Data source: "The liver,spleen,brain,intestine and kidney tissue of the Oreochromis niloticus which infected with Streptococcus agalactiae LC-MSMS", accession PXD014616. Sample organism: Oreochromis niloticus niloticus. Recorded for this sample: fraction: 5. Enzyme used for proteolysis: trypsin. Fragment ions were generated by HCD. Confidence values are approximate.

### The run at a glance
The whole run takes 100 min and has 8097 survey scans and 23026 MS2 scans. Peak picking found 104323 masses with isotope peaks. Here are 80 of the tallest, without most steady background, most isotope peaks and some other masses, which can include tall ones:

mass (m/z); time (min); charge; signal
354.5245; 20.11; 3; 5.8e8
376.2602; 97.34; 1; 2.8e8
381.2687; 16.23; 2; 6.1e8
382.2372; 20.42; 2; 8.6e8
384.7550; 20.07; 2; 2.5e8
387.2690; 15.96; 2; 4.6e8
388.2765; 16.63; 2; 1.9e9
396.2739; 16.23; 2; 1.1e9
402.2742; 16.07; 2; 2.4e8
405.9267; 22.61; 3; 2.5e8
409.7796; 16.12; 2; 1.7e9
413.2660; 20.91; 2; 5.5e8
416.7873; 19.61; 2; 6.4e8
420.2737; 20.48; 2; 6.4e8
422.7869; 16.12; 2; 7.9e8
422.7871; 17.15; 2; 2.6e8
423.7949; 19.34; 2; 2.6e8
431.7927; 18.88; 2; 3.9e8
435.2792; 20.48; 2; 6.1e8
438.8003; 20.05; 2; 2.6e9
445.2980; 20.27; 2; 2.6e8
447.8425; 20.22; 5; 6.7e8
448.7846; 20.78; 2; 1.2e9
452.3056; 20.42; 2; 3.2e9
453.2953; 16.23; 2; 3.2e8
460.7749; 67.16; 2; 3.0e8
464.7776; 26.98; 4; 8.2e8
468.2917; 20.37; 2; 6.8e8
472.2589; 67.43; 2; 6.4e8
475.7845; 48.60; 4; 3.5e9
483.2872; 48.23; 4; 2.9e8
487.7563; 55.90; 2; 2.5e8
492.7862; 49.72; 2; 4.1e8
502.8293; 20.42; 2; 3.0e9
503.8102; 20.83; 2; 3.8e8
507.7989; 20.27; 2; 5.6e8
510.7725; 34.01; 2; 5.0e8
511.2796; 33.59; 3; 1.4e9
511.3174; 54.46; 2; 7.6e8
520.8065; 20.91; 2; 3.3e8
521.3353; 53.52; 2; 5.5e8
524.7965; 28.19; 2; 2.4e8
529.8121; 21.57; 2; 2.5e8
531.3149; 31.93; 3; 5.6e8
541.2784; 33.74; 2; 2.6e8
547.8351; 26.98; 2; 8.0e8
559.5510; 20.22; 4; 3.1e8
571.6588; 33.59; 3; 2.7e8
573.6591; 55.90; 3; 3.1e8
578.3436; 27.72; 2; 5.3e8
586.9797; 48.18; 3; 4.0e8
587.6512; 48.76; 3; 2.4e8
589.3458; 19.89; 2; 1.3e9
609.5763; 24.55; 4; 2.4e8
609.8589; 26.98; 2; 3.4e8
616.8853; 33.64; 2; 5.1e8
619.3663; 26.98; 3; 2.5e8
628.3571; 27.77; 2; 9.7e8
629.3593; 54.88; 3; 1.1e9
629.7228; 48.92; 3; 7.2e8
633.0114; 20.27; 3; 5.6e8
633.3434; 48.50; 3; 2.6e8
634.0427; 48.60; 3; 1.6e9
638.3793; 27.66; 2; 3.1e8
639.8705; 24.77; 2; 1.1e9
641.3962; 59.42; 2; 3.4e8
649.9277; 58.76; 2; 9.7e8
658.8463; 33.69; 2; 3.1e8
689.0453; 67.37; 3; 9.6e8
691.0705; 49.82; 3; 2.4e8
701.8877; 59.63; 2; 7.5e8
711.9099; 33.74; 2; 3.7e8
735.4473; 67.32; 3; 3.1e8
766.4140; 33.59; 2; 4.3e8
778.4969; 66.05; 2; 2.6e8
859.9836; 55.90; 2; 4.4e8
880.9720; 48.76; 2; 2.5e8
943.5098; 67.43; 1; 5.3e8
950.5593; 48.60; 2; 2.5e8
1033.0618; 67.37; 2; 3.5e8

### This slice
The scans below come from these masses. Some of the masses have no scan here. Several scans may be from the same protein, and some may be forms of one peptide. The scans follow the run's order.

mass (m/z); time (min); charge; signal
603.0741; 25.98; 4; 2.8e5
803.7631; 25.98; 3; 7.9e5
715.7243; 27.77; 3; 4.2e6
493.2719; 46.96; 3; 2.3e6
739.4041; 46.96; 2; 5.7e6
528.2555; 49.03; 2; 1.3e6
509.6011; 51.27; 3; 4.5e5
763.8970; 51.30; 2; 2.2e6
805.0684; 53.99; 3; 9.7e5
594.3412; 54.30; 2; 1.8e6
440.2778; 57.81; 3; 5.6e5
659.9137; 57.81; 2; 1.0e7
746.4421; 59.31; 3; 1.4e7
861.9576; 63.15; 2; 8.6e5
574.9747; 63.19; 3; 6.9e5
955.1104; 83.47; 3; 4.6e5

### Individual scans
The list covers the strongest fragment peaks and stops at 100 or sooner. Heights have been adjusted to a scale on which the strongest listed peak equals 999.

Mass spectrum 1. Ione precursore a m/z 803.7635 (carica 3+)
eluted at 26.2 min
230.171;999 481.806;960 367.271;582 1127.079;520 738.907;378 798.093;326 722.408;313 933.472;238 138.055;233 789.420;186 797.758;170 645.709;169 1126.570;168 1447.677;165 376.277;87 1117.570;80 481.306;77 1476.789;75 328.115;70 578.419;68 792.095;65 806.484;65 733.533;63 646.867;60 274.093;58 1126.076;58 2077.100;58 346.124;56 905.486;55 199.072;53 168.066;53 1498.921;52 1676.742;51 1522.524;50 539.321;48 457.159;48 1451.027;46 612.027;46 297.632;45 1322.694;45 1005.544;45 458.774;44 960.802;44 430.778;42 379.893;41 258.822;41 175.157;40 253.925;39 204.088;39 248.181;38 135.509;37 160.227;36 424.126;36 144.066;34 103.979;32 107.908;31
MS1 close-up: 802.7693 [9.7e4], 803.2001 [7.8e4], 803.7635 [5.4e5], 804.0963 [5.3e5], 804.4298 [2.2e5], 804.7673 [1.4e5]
Peak annotations:
y1+: 376.277
y2+: 733.533
y2++: 367.271
y5++: 481.806
y6++: 539.321
y8++: 646.867
y10++: 738.907
y14+++: 722.408
b3+: 346.124
b6+: 933.472
b8+: 1117.570
b11+: 1447.677
b14+: 1676.742
b3-H2O+: 328.115
b4-H2O+: 457.159
precursor-H2O+++: 797.758
precursor-NH3+++: 798.093
whole tag: 230.171
First choice: [Acetyl]-SDTETK[TMT6plex]PSSQDGGDK[TMT6plex]K[TMT6plex], 90%
From: Small ubiquitin-related modifier (SUMO1, A0A669ENE2)

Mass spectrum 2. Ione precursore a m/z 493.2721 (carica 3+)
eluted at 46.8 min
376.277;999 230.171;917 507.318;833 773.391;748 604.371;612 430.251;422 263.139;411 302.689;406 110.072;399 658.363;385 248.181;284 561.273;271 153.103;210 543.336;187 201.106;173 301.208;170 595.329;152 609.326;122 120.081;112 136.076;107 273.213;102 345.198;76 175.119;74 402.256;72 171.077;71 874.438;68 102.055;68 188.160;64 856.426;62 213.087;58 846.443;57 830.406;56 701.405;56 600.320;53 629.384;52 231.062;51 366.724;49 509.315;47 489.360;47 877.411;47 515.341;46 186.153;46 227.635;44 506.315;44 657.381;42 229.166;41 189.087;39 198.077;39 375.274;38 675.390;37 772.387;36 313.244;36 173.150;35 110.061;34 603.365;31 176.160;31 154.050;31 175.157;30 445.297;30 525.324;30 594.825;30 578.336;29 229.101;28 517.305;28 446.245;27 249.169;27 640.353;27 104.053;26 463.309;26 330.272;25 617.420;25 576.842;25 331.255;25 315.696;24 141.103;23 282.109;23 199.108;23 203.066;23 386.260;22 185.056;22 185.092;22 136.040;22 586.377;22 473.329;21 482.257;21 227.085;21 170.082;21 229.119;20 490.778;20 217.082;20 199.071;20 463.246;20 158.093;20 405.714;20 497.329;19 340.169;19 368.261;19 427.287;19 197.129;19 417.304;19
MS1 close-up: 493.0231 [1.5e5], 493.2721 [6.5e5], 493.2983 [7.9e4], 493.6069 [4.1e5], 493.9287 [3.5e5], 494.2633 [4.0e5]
Peak annotations:
y1+: 376.277
y2+: 507.318
y3+: 604.371
y3++: 302.689
b1+: 301.208
b2+: 430.251
b3+: 543.336
b4+: 658.363
b5+: 773.391
b6+: 874.438
b3-H2O+: 525.324
b4-H2O+: 640.353
b6-H2O+: 856.426
a1+: 273.213
a2+: 402.256
a3+: 515.341
a6+: 846.443
int. DT-CO: 189.087
int. DT-H2O: 199.071
int. TP: 199.108
int. PM-CO: 201.106
int. DD-CO: 203.066
int. DT: 217.082
int. PM: 229.101
int. LD: 229.119
int. DD: 231.062
imm(E): 102.055
imm(M): 104.053
whole tag: 230.171
First choice: [TMT6plex]-AELDDTPMK[TMT6plex], 99%
From: Splicing factor proline/glutamine-rich (SFPQ, A0A669EHE7)

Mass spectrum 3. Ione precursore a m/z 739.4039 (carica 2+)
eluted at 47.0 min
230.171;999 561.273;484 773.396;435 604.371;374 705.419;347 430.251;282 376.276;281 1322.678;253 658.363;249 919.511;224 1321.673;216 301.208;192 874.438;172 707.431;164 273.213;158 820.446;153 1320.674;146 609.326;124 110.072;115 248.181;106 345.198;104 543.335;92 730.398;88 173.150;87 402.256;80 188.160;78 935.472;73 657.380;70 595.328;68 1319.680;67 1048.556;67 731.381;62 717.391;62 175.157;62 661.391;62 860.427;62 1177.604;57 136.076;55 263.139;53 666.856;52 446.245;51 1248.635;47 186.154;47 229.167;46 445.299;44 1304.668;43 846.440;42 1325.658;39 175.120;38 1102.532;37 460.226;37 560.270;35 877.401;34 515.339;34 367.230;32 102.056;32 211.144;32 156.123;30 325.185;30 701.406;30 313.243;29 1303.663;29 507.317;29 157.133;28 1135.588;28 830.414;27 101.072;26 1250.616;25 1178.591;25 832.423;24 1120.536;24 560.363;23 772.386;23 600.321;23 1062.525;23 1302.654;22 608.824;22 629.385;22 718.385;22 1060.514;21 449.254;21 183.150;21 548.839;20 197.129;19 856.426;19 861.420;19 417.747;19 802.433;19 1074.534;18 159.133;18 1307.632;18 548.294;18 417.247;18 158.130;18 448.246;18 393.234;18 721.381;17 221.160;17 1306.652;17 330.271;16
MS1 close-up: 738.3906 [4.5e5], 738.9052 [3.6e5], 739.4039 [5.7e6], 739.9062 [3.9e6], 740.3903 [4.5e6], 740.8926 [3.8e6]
Same neutral mass as scan 2, in a different charge state and at about the same time. Recurring here: that scan's b2+, b3+, b4+, b5+, b6+, y1+, y2+ and y3+.
Peak annotations:
y1+: 376.276
y2+: 507.317
y3+: 604.371
y4+: 705.419
y5+: 820.446
y6+: 935.472
y7+: 1048.556
y8+: 1177.604
b1+: 301.208
b2+: 430.251
b3+: 543.335
b4+: 658.363
b5+: 773.396
b6+: 874.438
b8+: 1102.532
y5-H2O+: 802.433
b6-H2O+: 856.426
a1+: 273.213
a2+: 402.256
a3+: 515.339
a6+: 846.440
a8+: 1074.534
precursor-H2O++: 730.398
imm(E): 102.056
whole tag: 230.171
First choice: [TMT6plex]-AELDDTPMK[TMT6plex], 99%
From: Splicing factor proline/glutamine-rich (SFPQ, A0A669EHE7)

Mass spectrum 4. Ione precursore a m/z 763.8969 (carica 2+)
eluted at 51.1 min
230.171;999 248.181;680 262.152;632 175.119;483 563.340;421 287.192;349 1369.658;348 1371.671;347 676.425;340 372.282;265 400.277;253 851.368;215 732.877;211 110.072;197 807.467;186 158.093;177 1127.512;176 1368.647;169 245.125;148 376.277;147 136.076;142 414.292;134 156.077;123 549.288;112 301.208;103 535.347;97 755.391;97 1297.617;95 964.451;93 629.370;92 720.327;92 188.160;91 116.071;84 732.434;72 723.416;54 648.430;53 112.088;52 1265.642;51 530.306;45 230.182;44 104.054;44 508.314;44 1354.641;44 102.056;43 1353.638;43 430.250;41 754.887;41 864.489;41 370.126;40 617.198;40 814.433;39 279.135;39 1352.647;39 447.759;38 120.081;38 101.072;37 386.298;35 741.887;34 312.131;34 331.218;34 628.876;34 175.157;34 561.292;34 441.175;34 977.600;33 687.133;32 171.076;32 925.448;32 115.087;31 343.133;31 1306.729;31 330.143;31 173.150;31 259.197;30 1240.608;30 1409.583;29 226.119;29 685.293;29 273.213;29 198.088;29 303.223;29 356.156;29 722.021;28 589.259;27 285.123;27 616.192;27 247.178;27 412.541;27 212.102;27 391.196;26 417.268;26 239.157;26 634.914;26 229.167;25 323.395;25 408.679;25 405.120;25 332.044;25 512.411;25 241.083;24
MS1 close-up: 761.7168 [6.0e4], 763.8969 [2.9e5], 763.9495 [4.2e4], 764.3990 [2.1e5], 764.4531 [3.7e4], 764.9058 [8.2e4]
Peak annotations:
y1+: 175.119
y2+: 262.152
y3+: 391.196
y7+: 720.327
y8+: 851.368
y9+: 964.451
y10+: 1127.512
y11+: 1240.608
b1+: 287.192
b2+: 400.277
b3+: 563.340
b4+: 676.425
b5+: 807.467
b6+: 864.489
b10+: 1265.642
y1-NH3+: 158.093
y2-NH3+: 245.125
y5-NH3+: 589.259
a1+: 259.197
a2+: 372.282
a3+: 535.347
a4+: 648.430
precursor-H2O++: 754.887
precursor-NH3++: 755.391
int. GGNT: 330.143
imm(E): 102.056
imm(M): 104.054
imm(R-NH3): 112.088
imm(Y): 136.076
whole tag: 230.171
First choice: [TMT6plex]-GLYIMGGNTESR, 99%
From: Si:dkey-4e7.3 (si:dkey-4e7.3, A0A669EFT0)

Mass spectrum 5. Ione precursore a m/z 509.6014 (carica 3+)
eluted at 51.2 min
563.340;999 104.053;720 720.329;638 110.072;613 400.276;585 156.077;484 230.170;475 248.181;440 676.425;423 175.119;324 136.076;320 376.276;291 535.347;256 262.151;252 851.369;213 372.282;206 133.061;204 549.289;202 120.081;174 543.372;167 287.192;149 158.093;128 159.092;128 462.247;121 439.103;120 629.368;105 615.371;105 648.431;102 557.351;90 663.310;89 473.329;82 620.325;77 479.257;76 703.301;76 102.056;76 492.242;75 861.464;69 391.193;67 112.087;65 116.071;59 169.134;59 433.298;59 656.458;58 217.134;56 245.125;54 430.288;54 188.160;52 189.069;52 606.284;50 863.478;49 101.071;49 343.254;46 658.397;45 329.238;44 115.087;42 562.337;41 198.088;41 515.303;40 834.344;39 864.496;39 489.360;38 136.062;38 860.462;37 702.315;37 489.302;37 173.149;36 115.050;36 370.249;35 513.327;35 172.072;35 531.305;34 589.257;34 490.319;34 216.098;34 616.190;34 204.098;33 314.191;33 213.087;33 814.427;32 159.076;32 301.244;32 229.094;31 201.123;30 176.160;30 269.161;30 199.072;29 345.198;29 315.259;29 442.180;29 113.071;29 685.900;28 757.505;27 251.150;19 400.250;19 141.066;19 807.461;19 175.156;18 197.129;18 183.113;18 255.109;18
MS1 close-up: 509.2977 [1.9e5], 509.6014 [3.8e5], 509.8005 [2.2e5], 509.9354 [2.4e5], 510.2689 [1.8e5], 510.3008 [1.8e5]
Same neutral mass as scan 4, in a different charge state and at about the same time. The peaks in common include scan 4's b3+, b4+, b5+, y1+, y2+, y3+, y7+ and y8+.
Peak annotations:
y1+: 175.119
y2+: 262.151
y3+: 391.193
y4+: 492.242
y5+: 606.284
y6+: 663.310
y7+: 720.329
y8+: 851.369
b1+: 287.192
b2+: 400.276
b3+: 563.340
b4+: 676.425
b5+: 807.461
y1-NH3+: 158.093
y2-NH3+: 245.125
y5-NH3+: 589.257
y7-H2O+: 702.315
y7-NH3+: 703.301
y8-NH3+: 834.344
a2+: 372.282
a3+: 535.347
a4+: 648.431
int. GG: 115.050
int. GN: 172.072
int. MG: 189.069
int. NT-H2O: 198.088
int. NT: 216.098
int. GGN: 229.094
imm(E): 102.056
imm(M): 104.053
imm(R-NH3): 112.087
imm(Y): 136.076
whole tag: 230.170
First choice: [TMT6plex]-GLYIMGGNTESR, 99%
From: Si:dkey-4e7.3 (si:dkey-4e7.3, A0A669EFT0)

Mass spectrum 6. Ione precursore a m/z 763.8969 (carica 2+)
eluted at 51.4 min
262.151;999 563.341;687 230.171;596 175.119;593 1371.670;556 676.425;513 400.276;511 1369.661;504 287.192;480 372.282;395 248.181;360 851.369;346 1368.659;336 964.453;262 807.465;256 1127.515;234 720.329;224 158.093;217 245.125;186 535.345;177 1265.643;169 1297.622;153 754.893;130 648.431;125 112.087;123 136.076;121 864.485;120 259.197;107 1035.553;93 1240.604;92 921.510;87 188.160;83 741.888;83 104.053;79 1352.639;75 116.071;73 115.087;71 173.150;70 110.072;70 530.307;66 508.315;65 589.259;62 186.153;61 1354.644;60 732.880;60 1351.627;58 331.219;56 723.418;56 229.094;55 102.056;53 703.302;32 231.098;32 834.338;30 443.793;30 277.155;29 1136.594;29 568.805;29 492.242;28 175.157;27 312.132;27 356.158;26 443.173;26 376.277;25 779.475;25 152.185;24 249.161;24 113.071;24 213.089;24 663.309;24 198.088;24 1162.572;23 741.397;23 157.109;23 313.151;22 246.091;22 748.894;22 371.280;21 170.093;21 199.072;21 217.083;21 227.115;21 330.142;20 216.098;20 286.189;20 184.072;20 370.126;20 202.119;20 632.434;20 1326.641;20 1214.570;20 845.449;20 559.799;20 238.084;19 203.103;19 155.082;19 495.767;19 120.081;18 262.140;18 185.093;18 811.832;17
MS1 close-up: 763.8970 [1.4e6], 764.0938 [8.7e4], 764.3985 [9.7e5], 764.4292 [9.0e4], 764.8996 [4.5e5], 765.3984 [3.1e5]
Same precursor as scan 4 and at about the same time. The peaks in common include that scan's b10+, y1+, y2+, y7+, y8+, y9+, y10+ and y11+.
Peak annotations:
y1+: 175.119
y2+: 262.151
y4+: 492.242
y6+: 663.309
y7+: 720.329
y8+: 851.369
y9+: 964.453
y10+: 1127.515
y11+: 1240.604
b1+: 287.192
b2+: 400.276
b3+: 563.341
b4+: 676.425
b5+: 807.465
b6+: 864.485
b7+: 921.510
b8+: 1035.553
b9+: 1136.594
b10+: 1265.643
y1-H2O+: 157.109
y1-NH3+: 158.093
y2-NH3+: 245.125
y5-NH3+: 589.259
y7-NH3+: 703.302
y8-NH3+: 834.338
a1+: 259.197
a2+: 372.282
a3+: 535.345
a4+: 648.431
a5+: 779.475
precursor-H2O++: 754.893
int. NT-H2O: 198.088
int. ES-H2O: 199.072
int. TE-CO: 203.103
int. TE-H2O: 213.089
int. NT: 216.098
int. ES: 217.083
int. GGN: 229.094
int. TE: 231.098
int. MGG: 246.091
int. LY-CO: 249.161
int. LY: 277.155
int. GGNT: 330.142
imm(E): 102.056
imm(M): 104.053
imm(R-NH3): 112.087
imm(Y): 136.076
whole tag: 230.171
First choice: [TMT6plex]-GLYIMGGNTESR, 99%
From: Si:dkey-4e7.3 (si:dkey-4e7.3, A0A669EFT0)

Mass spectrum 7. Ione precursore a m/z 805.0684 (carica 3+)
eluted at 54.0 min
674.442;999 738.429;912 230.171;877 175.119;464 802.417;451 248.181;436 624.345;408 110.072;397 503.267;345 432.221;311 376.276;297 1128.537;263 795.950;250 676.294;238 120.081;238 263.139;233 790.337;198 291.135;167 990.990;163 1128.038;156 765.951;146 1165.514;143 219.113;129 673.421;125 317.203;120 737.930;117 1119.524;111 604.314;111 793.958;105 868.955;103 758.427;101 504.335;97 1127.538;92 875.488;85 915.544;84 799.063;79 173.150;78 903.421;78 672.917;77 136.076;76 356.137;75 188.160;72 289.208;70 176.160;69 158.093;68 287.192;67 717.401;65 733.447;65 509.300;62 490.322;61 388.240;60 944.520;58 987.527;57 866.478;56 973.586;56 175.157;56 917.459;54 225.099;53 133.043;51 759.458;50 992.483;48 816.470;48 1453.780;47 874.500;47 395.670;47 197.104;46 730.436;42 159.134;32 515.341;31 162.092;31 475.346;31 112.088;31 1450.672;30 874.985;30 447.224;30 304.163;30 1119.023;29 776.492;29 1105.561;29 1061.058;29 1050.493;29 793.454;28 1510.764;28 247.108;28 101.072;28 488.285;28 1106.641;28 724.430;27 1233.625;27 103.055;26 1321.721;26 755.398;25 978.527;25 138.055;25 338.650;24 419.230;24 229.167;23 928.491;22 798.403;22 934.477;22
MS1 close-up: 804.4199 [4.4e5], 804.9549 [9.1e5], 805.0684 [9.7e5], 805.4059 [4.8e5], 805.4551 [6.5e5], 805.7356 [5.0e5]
Peak annotations:
y1+: 175.119
y2+: 304.163
y3+: 432.221
y6++: 509.300
y8++: 624.345
y10++: 755.398
y12++: 868.955
b1+: 287.192
b2+: 447.224
b4+: 676.294
b5+: 790.337
b6+: 903.421
b7+: 1050.493
b8+: 1165.514
b13++: 990.990
y1-NH3+: 158.093
y13-H2O++: 917.459
a2+: 419.230
precursor-NH3+++: 799.063
imm(Q): 101.072
imm(R-NH3): 112.088
imm(F): 120.081
imm(C(cam)): 133.043
whole tag: 230.171
First choice: [TMT6plex]-GC[Carbamidomethyl]NDNIFDTELK[TMT6plex]DQER as its M+1 isotope, 99%
From: Cytoplasmic phosphatidylinositol transfer protein 1 (PITPNC1, I3JH48)

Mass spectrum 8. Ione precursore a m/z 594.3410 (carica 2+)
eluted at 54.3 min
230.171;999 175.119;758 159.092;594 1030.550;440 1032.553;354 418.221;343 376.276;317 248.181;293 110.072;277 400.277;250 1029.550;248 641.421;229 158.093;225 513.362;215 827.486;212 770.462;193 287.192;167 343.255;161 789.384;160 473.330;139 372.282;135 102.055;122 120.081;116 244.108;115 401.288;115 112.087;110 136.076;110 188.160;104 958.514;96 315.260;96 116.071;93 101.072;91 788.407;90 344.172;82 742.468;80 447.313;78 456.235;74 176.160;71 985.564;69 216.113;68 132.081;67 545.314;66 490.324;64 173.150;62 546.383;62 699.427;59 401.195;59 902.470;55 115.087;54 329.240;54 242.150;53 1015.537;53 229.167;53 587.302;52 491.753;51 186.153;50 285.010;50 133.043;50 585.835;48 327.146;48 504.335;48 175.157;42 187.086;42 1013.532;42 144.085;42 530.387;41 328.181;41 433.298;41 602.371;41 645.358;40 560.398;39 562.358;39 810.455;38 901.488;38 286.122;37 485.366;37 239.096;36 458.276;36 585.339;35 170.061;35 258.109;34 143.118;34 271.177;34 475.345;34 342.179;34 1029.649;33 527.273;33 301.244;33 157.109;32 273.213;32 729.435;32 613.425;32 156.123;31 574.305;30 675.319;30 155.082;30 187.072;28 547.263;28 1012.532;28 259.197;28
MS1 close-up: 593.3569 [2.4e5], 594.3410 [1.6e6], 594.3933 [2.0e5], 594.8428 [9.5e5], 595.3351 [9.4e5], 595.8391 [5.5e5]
Peak annotations:
y1+: 175.119
y3+: 418.221
y4+: 547.263
y5+: 675.319
y6+: 788.407
y7+: 901.488
b1+: 287.192
b2+: 400.277
b3+: 513.362
b4+: 641.421
b5+: 770.462
b6+: 827.486
y1-H2O+: 157.109
y1-NH3+: 158.093
y2-NH3+: 344.172
y3-NH3+: 401.195
b6-NH3+: 810.455
a1+: 259.197
a2+: 372.282
a3+: 485.366
a4+: 613.425
a5+: 742.468
precursor-H2O++: 585.339
imm(Q): 101.072
imm(E): 102.055
imm(R-NH3): 112.087
imm(W): 159.092
whole tag: 230.171
precursor-H2O++ isotope: 585.835
First choice: [TMT6plex]-GILQEGWR, 99%
From: Cytoplasmic phosphatidylinositol transfer protein 1 (PITPNC1, I3JH48)

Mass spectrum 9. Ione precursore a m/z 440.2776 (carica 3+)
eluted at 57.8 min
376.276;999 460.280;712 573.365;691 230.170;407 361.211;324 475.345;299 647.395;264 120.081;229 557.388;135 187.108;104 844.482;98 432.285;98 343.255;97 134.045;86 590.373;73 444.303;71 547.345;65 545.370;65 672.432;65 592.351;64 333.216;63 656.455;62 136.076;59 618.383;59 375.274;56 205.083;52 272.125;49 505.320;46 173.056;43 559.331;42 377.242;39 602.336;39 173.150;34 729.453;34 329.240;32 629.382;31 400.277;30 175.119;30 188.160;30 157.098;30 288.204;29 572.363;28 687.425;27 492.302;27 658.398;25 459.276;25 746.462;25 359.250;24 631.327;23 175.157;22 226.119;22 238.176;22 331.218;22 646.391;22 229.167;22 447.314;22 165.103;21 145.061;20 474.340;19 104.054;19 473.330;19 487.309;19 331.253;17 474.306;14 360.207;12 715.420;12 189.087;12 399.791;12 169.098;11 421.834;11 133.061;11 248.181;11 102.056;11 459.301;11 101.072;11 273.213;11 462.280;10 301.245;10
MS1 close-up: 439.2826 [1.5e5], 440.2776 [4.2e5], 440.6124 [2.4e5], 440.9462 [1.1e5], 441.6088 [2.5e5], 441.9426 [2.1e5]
Peak annotations:
y1+: 376.276
y2+: 475.345
y2++: 238.176
y3+: 590.373
y4+: 647.395
y5+: 746.462
b1+: 361.211
b2+: 460.280
b3+: 573.365
b4+: 672.432
b5+: 729.453
b6+: 844.482
y1-NH3+: 359.250
y3-H2O+: 572.363
y4-H2O+: 629.382
a1+: 333.216
a2+: 432.285
a3+: 545.370
int. GD-CO: 145.061
int. VG: 157.098
int. GD: 173.056
int. VGD: 272.125
imm(M): 104.054
whole tag: 230.170
First choice: [TMT6plex]-MVLVGDVK[TMT6plex], 99%
From: ribose-phosphate diphosphokinase (LOC100699971, A0A669CGJ7)

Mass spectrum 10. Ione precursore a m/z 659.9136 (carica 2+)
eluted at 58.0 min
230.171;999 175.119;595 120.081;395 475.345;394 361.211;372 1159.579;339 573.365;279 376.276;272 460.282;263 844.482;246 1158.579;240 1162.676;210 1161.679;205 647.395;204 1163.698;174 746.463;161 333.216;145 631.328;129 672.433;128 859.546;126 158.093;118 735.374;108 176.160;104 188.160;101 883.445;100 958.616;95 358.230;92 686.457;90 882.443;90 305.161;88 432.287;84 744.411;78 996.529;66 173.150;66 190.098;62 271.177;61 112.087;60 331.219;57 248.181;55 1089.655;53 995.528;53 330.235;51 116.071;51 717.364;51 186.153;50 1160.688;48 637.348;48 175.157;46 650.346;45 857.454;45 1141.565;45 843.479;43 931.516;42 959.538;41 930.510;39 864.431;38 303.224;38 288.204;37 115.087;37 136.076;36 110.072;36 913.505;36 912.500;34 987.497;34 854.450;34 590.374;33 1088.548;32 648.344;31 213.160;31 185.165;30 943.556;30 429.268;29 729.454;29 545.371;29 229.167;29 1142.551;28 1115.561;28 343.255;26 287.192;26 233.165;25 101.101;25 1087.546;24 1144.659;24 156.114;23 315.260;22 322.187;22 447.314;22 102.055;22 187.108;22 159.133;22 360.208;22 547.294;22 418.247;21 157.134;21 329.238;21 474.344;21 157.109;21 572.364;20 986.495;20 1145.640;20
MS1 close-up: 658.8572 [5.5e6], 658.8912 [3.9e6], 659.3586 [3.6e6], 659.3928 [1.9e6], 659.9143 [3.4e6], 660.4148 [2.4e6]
Same neutral mass as scan 9, at another charge and at about the same time. Recurring here: scan 9's b4+, b5+, b6+, y1+, y2+, y3+, y4+ and y5+.
Peak annotations:
y1+: 376.276
y2+: 475.345
y3+: 590.374
y4+: 647.395
y5+: 746.463
y6+: 859.546
y7+: 958.616
b1+: 361.211
b2+: 460.282
b3+: 573.365
b4+: 672.433
b5+: 729.454
b6+: 844.482
b7+: 943.556
y3-H2O+: 572.364
a1+: 333.216
a2+: 432.287
a3+: 545.371
whole tag: 230.171
First choice: [TMT6plex]-MVLVGDVK[TMT6plex], 99%
From: ribose-phosphate diphosphokinase (LOC100699971, A0A669CGJ7)

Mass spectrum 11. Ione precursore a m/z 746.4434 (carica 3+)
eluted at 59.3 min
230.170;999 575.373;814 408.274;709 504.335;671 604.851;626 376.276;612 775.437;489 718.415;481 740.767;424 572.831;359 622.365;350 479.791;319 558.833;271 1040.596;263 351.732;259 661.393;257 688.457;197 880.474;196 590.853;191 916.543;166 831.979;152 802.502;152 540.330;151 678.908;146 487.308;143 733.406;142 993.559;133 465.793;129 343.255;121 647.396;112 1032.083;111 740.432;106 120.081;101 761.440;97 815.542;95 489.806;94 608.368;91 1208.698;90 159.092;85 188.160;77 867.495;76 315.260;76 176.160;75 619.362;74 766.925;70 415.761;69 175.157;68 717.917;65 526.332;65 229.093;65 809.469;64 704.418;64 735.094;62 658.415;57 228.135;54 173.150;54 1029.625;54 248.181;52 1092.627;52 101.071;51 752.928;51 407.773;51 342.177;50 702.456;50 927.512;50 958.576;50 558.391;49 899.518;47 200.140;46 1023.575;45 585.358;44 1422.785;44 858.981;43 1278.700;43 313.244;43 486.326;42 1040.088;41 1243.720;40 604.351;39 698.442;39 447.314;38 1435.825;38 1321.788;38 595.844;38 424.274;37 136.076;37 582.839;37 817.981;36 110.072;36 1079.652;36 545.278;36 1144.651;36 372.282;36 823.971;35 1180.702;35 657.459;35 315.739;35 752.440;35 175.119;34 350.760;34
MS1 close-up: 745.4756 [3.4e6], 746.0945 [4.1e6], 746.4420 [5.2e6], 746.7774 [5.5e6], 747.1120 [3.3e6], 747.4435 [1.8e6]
Peak annotations:
y1+: 376.276
y2+: 504.335
y3+: 575.373
y4+: 688.457
y5+: 802.502
y6+: 916.543
y7+: 1029.625
y10+: 1422.785
b1+: 343.255
b2++: 350.760
b3+: 815.542
b3++: 408.274
b4++: 489.806
b5+: 1079.652
b5++: 540.330
b6+: 1208.698
b6++: 604.851
b7+: 1321.788
b7++: 661.393
b8+: 1435.825
b8++: 718.415
b9++: 775.437
b10++: 831.979
b11++: 867.495
y2-H2O+: 486.326
y2-NH3+: 487.308
y6-NH3+: 899.518
b6-H2O++: 595.844
b9-NH3++: 766.925
b11-NH3++: 858.981
a1+: 315.260
a6+: 1180.702
precursor-NH3+++: 740.767
int. LN-CO: 200.140
int. LN: 228.135
int. NN: 229.093
int. LNN: 342.177
imm(Q): 101.071
imm(Y): 136.076
whole tag: 230.170
First choice: [TMT6plex]-IK[TMT6plex]DYTELNNLAQK[TMT6plex], 99%
From: Carboxypeptidase A1 (CPA1, A0A669E1C9)

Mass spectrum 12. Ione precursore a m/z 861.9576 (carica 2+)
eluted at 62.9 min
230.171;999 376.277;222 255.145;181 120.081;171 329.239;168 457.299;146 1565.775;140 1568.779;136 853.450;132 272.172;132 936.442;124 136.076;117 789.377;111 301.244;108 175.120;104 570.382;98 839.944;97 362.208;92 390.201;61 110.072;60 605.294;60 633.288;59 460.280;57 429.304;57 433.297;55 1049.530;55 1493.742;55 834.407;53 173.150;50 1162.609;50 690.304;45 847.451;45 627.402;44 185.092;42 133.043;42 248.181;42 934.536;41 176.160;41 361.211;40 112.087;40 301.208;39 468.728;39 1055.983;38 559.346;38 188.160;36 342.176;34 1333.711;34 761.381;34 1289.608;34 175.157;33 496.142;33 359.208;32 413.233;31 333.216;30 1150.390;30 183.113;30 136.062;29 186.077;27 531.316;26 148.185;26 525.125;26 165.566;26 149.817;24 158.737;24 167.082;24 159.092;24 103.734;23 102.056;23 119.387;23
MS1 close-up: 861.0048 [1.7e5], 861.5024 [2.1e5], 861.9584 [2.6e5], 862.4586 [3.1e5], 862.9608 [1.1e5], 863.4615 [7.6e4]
Peak annotations:
y1+: 175.120
y2+: 272.172
y3+: 359.208
y8+: 934.536
y12+: 1333.711
b1+: 390.201
b3+: 633.288
b4+: 690.304
b5+: 789.377
b6+: 936.442
b7+: 1049.530
b8+: 1162.609
y2-NH3+: 255.145
y3-NH3+: 342.176
a1+: 362.208
a3+: 605.294
a5+: 761.381
precursor-NH3++: 853.450
imm(E): 102.056
imm(R-NH3): 112.087
imm(F): 120.081
imm(C(cam)): 133.043
whole tag: 230.171
First choice: [TMT6plex]-C[Carbamidomethyl]NEGVFLLTTSPR, 99%
From: Splicing factor proline/glutamine-rich (SFPQ, A0A669EHE7)

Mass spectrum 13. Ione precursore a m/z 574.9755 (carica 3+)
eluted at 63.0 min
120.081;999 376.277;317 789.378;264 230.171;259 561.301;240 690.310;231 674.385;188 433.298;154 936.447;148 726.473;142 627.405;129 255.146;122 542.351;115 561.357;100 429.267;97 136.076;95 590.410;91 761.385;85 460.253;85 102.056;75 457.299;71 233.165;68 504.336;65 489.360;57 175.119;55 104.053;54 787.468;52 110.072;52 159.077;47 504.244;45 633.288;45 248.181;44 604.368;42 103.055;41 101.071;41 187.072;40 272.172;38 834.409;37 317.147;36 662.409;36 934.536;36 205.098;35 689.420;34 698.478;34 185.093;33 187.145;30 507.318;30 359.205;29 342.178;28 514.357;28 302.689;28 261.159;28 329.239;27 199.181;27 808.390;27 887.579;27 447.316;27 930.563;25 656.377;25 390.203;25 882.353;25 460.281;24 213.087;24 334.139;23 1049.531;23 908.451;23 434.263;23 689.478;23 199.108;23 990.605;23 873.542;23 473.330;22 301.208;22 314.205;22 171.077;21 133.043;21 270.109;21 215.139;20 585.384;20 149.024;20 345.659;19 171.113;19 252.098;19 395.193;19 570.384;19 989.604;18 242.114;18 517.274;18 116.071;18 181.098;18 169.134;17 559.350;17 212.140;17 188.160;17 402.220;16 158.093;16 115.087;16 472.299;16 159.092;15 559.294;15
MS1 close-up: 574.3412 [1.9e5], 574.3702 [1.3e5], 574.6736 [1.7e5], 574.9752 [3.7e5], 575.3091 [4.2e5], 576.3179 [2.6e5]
The same neutral mass as scan 12, at another charge and at about the same time. Shared peaks include that scan's b4+, b5+, b6+, b7+, y1+, y2+, y3+ and y8+.
Peak annotations:
y1+: 175.119
y2+: 272.172
y3+: 359.205
y4+: 460.253
y5+: 561.301
y6+: 674.385
y7+: 787.468
y8+: 934.536
b1+: 390.203
b2+: 504.244
b3+: 633.288
b4+: 690.310
b5+: 789.378
b6+: 936.447
b7+: 1049.531
y1-NH3+: 158.093
y2-NH3+: 255.146
y3-NH3+: 342.178
y6-H2O+: 656.377
a5+: 761.385
a6+: 908.451
int. EG-CO: 159.077
int. SP: 185.093
int. EG: 187.072
int. LT-CO: 187.145
int. LT: 215.139
int. FL-CO: 233.165
int. FL: 261.159
imm(E): 102.056
imm(F): 120.081
imm(C(cam)): 133.043
whole tag: 230.171
First choice: [TMT6plex]-C[Carbamidomethyl]NEGVFLLTTSPR, 99%
From: Splicing factor proline/glutamine-rich (SFPQ, A0A669EHE7)

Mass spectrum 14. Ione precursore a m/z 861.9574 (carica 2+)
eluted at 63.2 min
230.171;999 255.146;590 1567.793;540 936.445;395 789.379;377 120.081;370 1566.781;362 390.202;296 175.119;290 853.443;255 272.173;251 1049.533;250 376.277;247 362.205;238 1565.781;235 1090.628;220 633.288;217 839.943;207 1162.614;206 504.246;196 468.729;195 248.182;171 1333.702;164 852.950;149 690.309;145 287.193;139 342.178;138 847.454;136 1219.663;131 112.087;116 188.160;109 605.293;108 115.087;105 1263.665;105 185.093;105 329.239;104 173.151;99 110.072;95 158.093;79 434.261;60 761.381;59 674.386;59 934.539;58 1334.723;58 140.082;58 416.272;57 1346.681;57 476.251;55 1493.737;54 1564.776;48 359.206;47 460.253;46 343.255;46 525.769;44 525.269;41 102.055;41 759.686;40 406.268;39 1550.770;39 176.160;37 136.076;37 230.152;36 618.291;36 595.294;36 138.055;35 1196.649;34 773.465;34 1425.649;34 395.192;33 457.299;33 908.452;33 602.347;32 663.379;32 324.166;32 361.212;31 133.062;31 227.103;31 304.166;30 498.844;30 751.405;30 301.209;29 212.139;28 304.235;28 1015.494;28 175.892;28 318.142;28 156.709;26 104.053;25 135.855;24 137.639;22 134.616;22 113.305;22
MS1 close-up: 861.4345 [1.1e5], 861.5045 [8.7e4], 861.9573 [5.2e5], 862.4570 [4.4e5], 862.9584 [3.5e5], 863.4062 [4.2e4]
The same precursor as scan 12 and at about the same time. Recurring here: that scan's b5+, b6+, b7+, b8+, y1+, y2+, y3+ and y8+.
Peak annotations:
y1+: 175.119
y2+: 272.173
y3+: 359.206
y4+: 460.253
y6+: 674.386
y8+: 934.539
y10+: 1090.628
y11+: 1219.663
b1+: 390.202
b2+: 504.246
b3+: 633.288
b4+: 690.309
b5+: 789.379
b6+: 936.445
b7+: 1049.533
b8+: 1162.614
b9+: 1263.665
y1-NH3+: 158.093
y2-NH3+: 255.146
y3-NH3+: 342.178
a1+: 362.205
a2+: 476.251
a3+: 605.293
a5+: 761.381
a6+: 908.452
precursor-H2O++: 852.950
precursor-NH3++: 853.443
int. SP: 185.093
int. GVF: 304.166
imm(E): 102.055
imm(R-NH3): 112.087
imm(F): 120.081
whole tag: 230.171
First choice: [TMT6plex]-C[Carbamidomethyl]NEGVFLLTTSPR, 99%
From: Splicing factor proline/glutamine-rich (SFPQ, A0A669EHE7)

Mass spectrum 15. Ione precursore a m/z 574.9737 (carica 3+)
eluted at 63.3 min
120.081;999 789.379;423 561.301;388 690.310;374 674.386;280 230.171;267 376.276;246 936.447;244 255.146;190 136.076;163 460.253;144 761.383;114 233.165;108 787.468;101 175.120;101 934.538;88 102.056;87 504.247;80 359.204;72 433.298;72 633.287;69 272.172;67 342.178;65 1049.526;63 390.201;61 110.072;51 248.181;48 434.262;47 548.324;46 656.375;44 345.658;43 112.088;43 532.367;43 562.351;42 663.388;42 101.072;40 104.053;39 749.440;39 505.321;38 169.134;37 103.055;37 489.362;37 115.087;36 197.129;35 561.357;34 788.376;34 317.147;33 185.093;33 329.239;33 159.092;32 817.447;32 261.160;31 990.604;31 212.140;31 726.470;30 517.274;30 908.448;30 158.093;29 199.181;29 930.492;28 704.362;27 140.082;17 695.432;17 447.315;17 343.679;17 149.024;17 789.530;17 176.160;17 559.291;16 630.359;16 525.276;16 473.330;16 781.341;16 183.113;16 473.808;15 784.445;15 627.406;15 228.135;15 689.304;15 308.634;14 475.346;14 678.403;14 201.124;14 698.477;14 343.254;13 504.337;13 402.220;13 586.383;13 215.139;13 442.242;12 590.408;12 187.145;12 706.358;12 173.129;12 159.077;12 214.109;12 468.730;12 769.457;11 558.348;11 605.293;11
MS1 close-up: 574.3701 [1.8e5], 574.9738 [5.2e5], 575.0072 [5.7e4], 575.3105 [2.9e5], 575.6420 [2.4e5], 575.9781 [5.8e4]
The same neutral mass as scan 14, at another charge and at about the same time. The peaks in common include scan 14's b6+, b7+, y1+, y2+, y3+, y4+, y6+ and y8+.
Peak annotations:
y1+: 175.120
y2+: 272.172
y3+: 359.204
y4+: 460.253
y5+: 561.301
y6+: 674.386
y7+: 787.468
y8+: 934.538
b1+: 390.201
b2+: 504.247
b3+: 633.287
b4+: 690.310
b5+: 789.379
b6+: 936.447
b7+: 1049.526
y1-NH3+: 158.093
y2-NH3+: 255.146
y3-NH3+: 342.178
y4-H2O+: 442.242
y6-H2O+: 656.375
y7-H2O+: 769.457
a3+: 605.293
a5+: 761.383
a6+: 908.448
int. SP: 185.093
int. LT-CO: 187.145
int. LT-H2O: 197.129
int. LT: 215.139
int. FL-CO: 233.165
int. FL: 261.160
imm(E): 102.056
imm(R-NH3): 112.088
imm(F): 120.081
whole tag: 230.171
First choice: [TMT6plex]-C[Carbamidomethyl]NEGVFLLTTSPR, 99%
From: Splicing factor proline/glutamine-rich (SFPQ, A0A669EHE7)

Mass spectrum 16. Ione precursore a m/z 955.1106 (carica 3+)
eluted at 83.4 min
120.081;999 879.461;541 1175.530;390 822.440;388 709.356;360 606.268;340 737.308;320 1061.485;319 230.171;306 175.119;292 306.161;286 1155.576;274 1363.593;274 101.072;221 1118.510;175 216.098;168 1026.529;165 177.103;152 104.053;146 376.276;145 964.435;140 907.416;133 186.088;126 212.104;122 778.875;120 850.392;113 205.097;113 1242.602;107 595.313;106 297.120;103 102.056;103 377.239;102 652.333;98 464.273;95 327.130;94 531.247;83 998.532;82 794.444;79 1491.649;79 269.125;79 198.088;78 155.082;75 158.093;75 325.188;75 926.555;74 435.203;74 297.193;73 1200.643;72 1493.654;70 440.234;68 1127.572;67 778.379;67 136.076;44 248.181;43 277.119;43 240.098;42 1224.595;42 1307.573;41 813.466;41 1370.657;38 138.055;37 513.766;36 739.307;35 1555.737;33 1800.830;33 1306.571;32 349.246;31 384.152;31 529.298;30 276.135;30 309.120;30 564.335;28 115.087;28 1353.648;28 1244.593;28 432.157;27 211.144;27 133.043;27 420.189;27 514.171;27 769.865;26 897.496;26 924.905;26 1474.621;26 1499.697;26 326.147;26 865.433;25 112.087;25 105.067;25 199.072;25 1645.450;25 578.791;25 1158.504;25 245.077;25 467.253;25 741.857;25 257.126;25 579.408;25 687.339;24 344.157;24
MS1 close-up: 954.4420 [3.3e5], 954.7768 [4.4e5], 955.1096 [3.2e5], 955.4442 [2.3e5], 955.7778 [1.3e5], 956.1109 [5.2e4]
Peak annotations:
y1+: 175.119
y2+: 306.161
y3+: 435.203
y5+: 606.268
y6+: 737.308
y7+: 850.392
y8+: 907.416
y9+: 964.435
y10+: 1061.485
y10++: 531.247
y11+: 1118.510
y12+: 1175.530
y13+: 1306.571
y14+: 1363.593
y15+: 1491.649
b1+: 377.239
b2+: 464.273
b3+: 595.313
b4+: 652.333
b5+: 709.356
b6+: 822.440
b7+: 879.461
b8+: 1026.529
b9+: 1155.576
b10+: 1242.602
b11+: 1370.657
b13+: 1555.737
b16+: 1800.830
y1-NH3+: 158.093
y12-NH3+: 1158.504
y15-NH3+: 1474.621
b10-H2O+: 1224.595
b11-NH3+: 1353.648
a1+: 349.246
a6+: 794.444
a8+: 998.532
a9+: 1127.572
int. GP: 155.082
int. GF-CO: 177.103
int. QG: 186.088
int. SQ-H2O: 198.088
int. GF: 205.097
int. GGP: 212.104
int. SQ: 216.098
int. QQ: 257.126
int. GGPG: 269.125
int. FE: 277.119
int. PGGL: 325.188
int. SQQ-H2O: 326.147
int. SQQ: 344.157
int. MGNE: 432.157
imm(Q): 101.072
imm(E): 102.056
imm(M): 104.053
imm(R-NH3): 112.087
imm(F): 120.081
whole tag: 230.171
y13+ isotope: 1307.573
First choice: [TMT6plex]-FSMGGLGFESQQGMGGPGGLMGNEMR as its M+2 isotope, 99%
From: Splicing factor proline/glutamine-rich (SFPQ, A0A669EHE7)

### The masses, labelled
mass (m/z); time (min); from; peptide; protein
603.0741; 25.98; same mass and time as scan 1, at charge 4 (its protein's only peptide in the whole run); [Acetyl]-SDTETK[TMT6plex]PSSQDGGDK[TMT6plex]K[TMT6plex]; SUMO1 (rests on one peptide)
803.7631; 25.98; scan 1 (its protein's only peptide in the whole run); [Acetyl]-SDTETK[TMT6plex]PSSQDGGDK[TMT6plex]K[TMT6plex]; SUMO1 (rests on one peptide)
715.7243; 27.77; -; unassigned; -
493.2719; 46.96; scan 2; [TMT6plex]-AELDDTPMK[TMT6plex]; SFPQ
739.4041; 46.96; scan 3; [TMT6plex]-AELDDTPMK[TMT6plex]; SFPQ
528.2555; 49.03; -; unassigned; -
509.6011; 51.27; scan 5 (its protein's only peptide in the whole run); [TMT6plex]-GLYIMGGNTESR; si:dkey-4e7.3 (rests on one peptide)
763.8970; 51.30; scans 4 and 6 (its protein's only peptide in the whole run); [TMT6plex]-GLYIMGGNTESR; si:dkey-4e7.3 (rests on one peptide)
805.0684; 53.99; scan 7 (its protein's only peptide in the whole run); [TMT6plex]-GC[Carbamidomethyl]NDNIFDTELK[TMT6plex]DQER as its M+1 isotope; PITPNC1 (rests on one peptide)
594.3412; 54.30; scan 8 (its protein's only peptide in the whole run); [TMT6plex]-GILQEGWR; PITPNC1 (rests on one peptide)
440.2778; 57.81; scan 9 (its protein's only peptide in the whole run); [TMT6plex]-MVLVGDVK[TMT6plex]; ribose-phosphate diphosphokinase (A0A669CGJ7) (rests on one peptide)
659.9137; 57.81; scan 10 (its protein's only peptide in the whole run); [TMT6plex]-MVLVGDVK[TMT6plex]; ribose-phosphate diphosphokinase (A0A669CGJ7) (rests on one peptide)
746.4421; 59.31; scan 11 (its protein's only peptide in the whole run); [TMT6plex]-IK[TMT6plex]DYTELNNLAQK[TMT6plex]; CPA1 (rests on one peptide)
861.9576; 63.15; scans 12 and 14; [TMT6plex]-C[Carbamidomethyl]NEGVFLLTTSPR; SFPQ
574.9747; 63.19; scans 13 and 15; [TMT6plex]-C[Carbamidomethyl]NEGVFLLTTSPR; SFPQ
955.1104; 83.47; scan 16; [TMT6plex]-FSMGGLGFESQQGMGGPGGLMGNEMR as its M+2 isotope; SFPQ

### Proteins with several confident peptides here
- Scans 2, 3, 12, 13, 14, 15 and 16: 3 peptides of Splicing factor proline/glutamine-rich (SFPQ, A0A669EHE7). These scans cover residues 336-344, 417-429 and 616-641 of its 676 residues.
- Scans 7 and 8: 2 peptides of Cytoplasmic phosphatidylinositol transfer protein 1 (PITPNC1, I3JH48). These scans cover residues 130-145 and 179-186 of its 342 residues.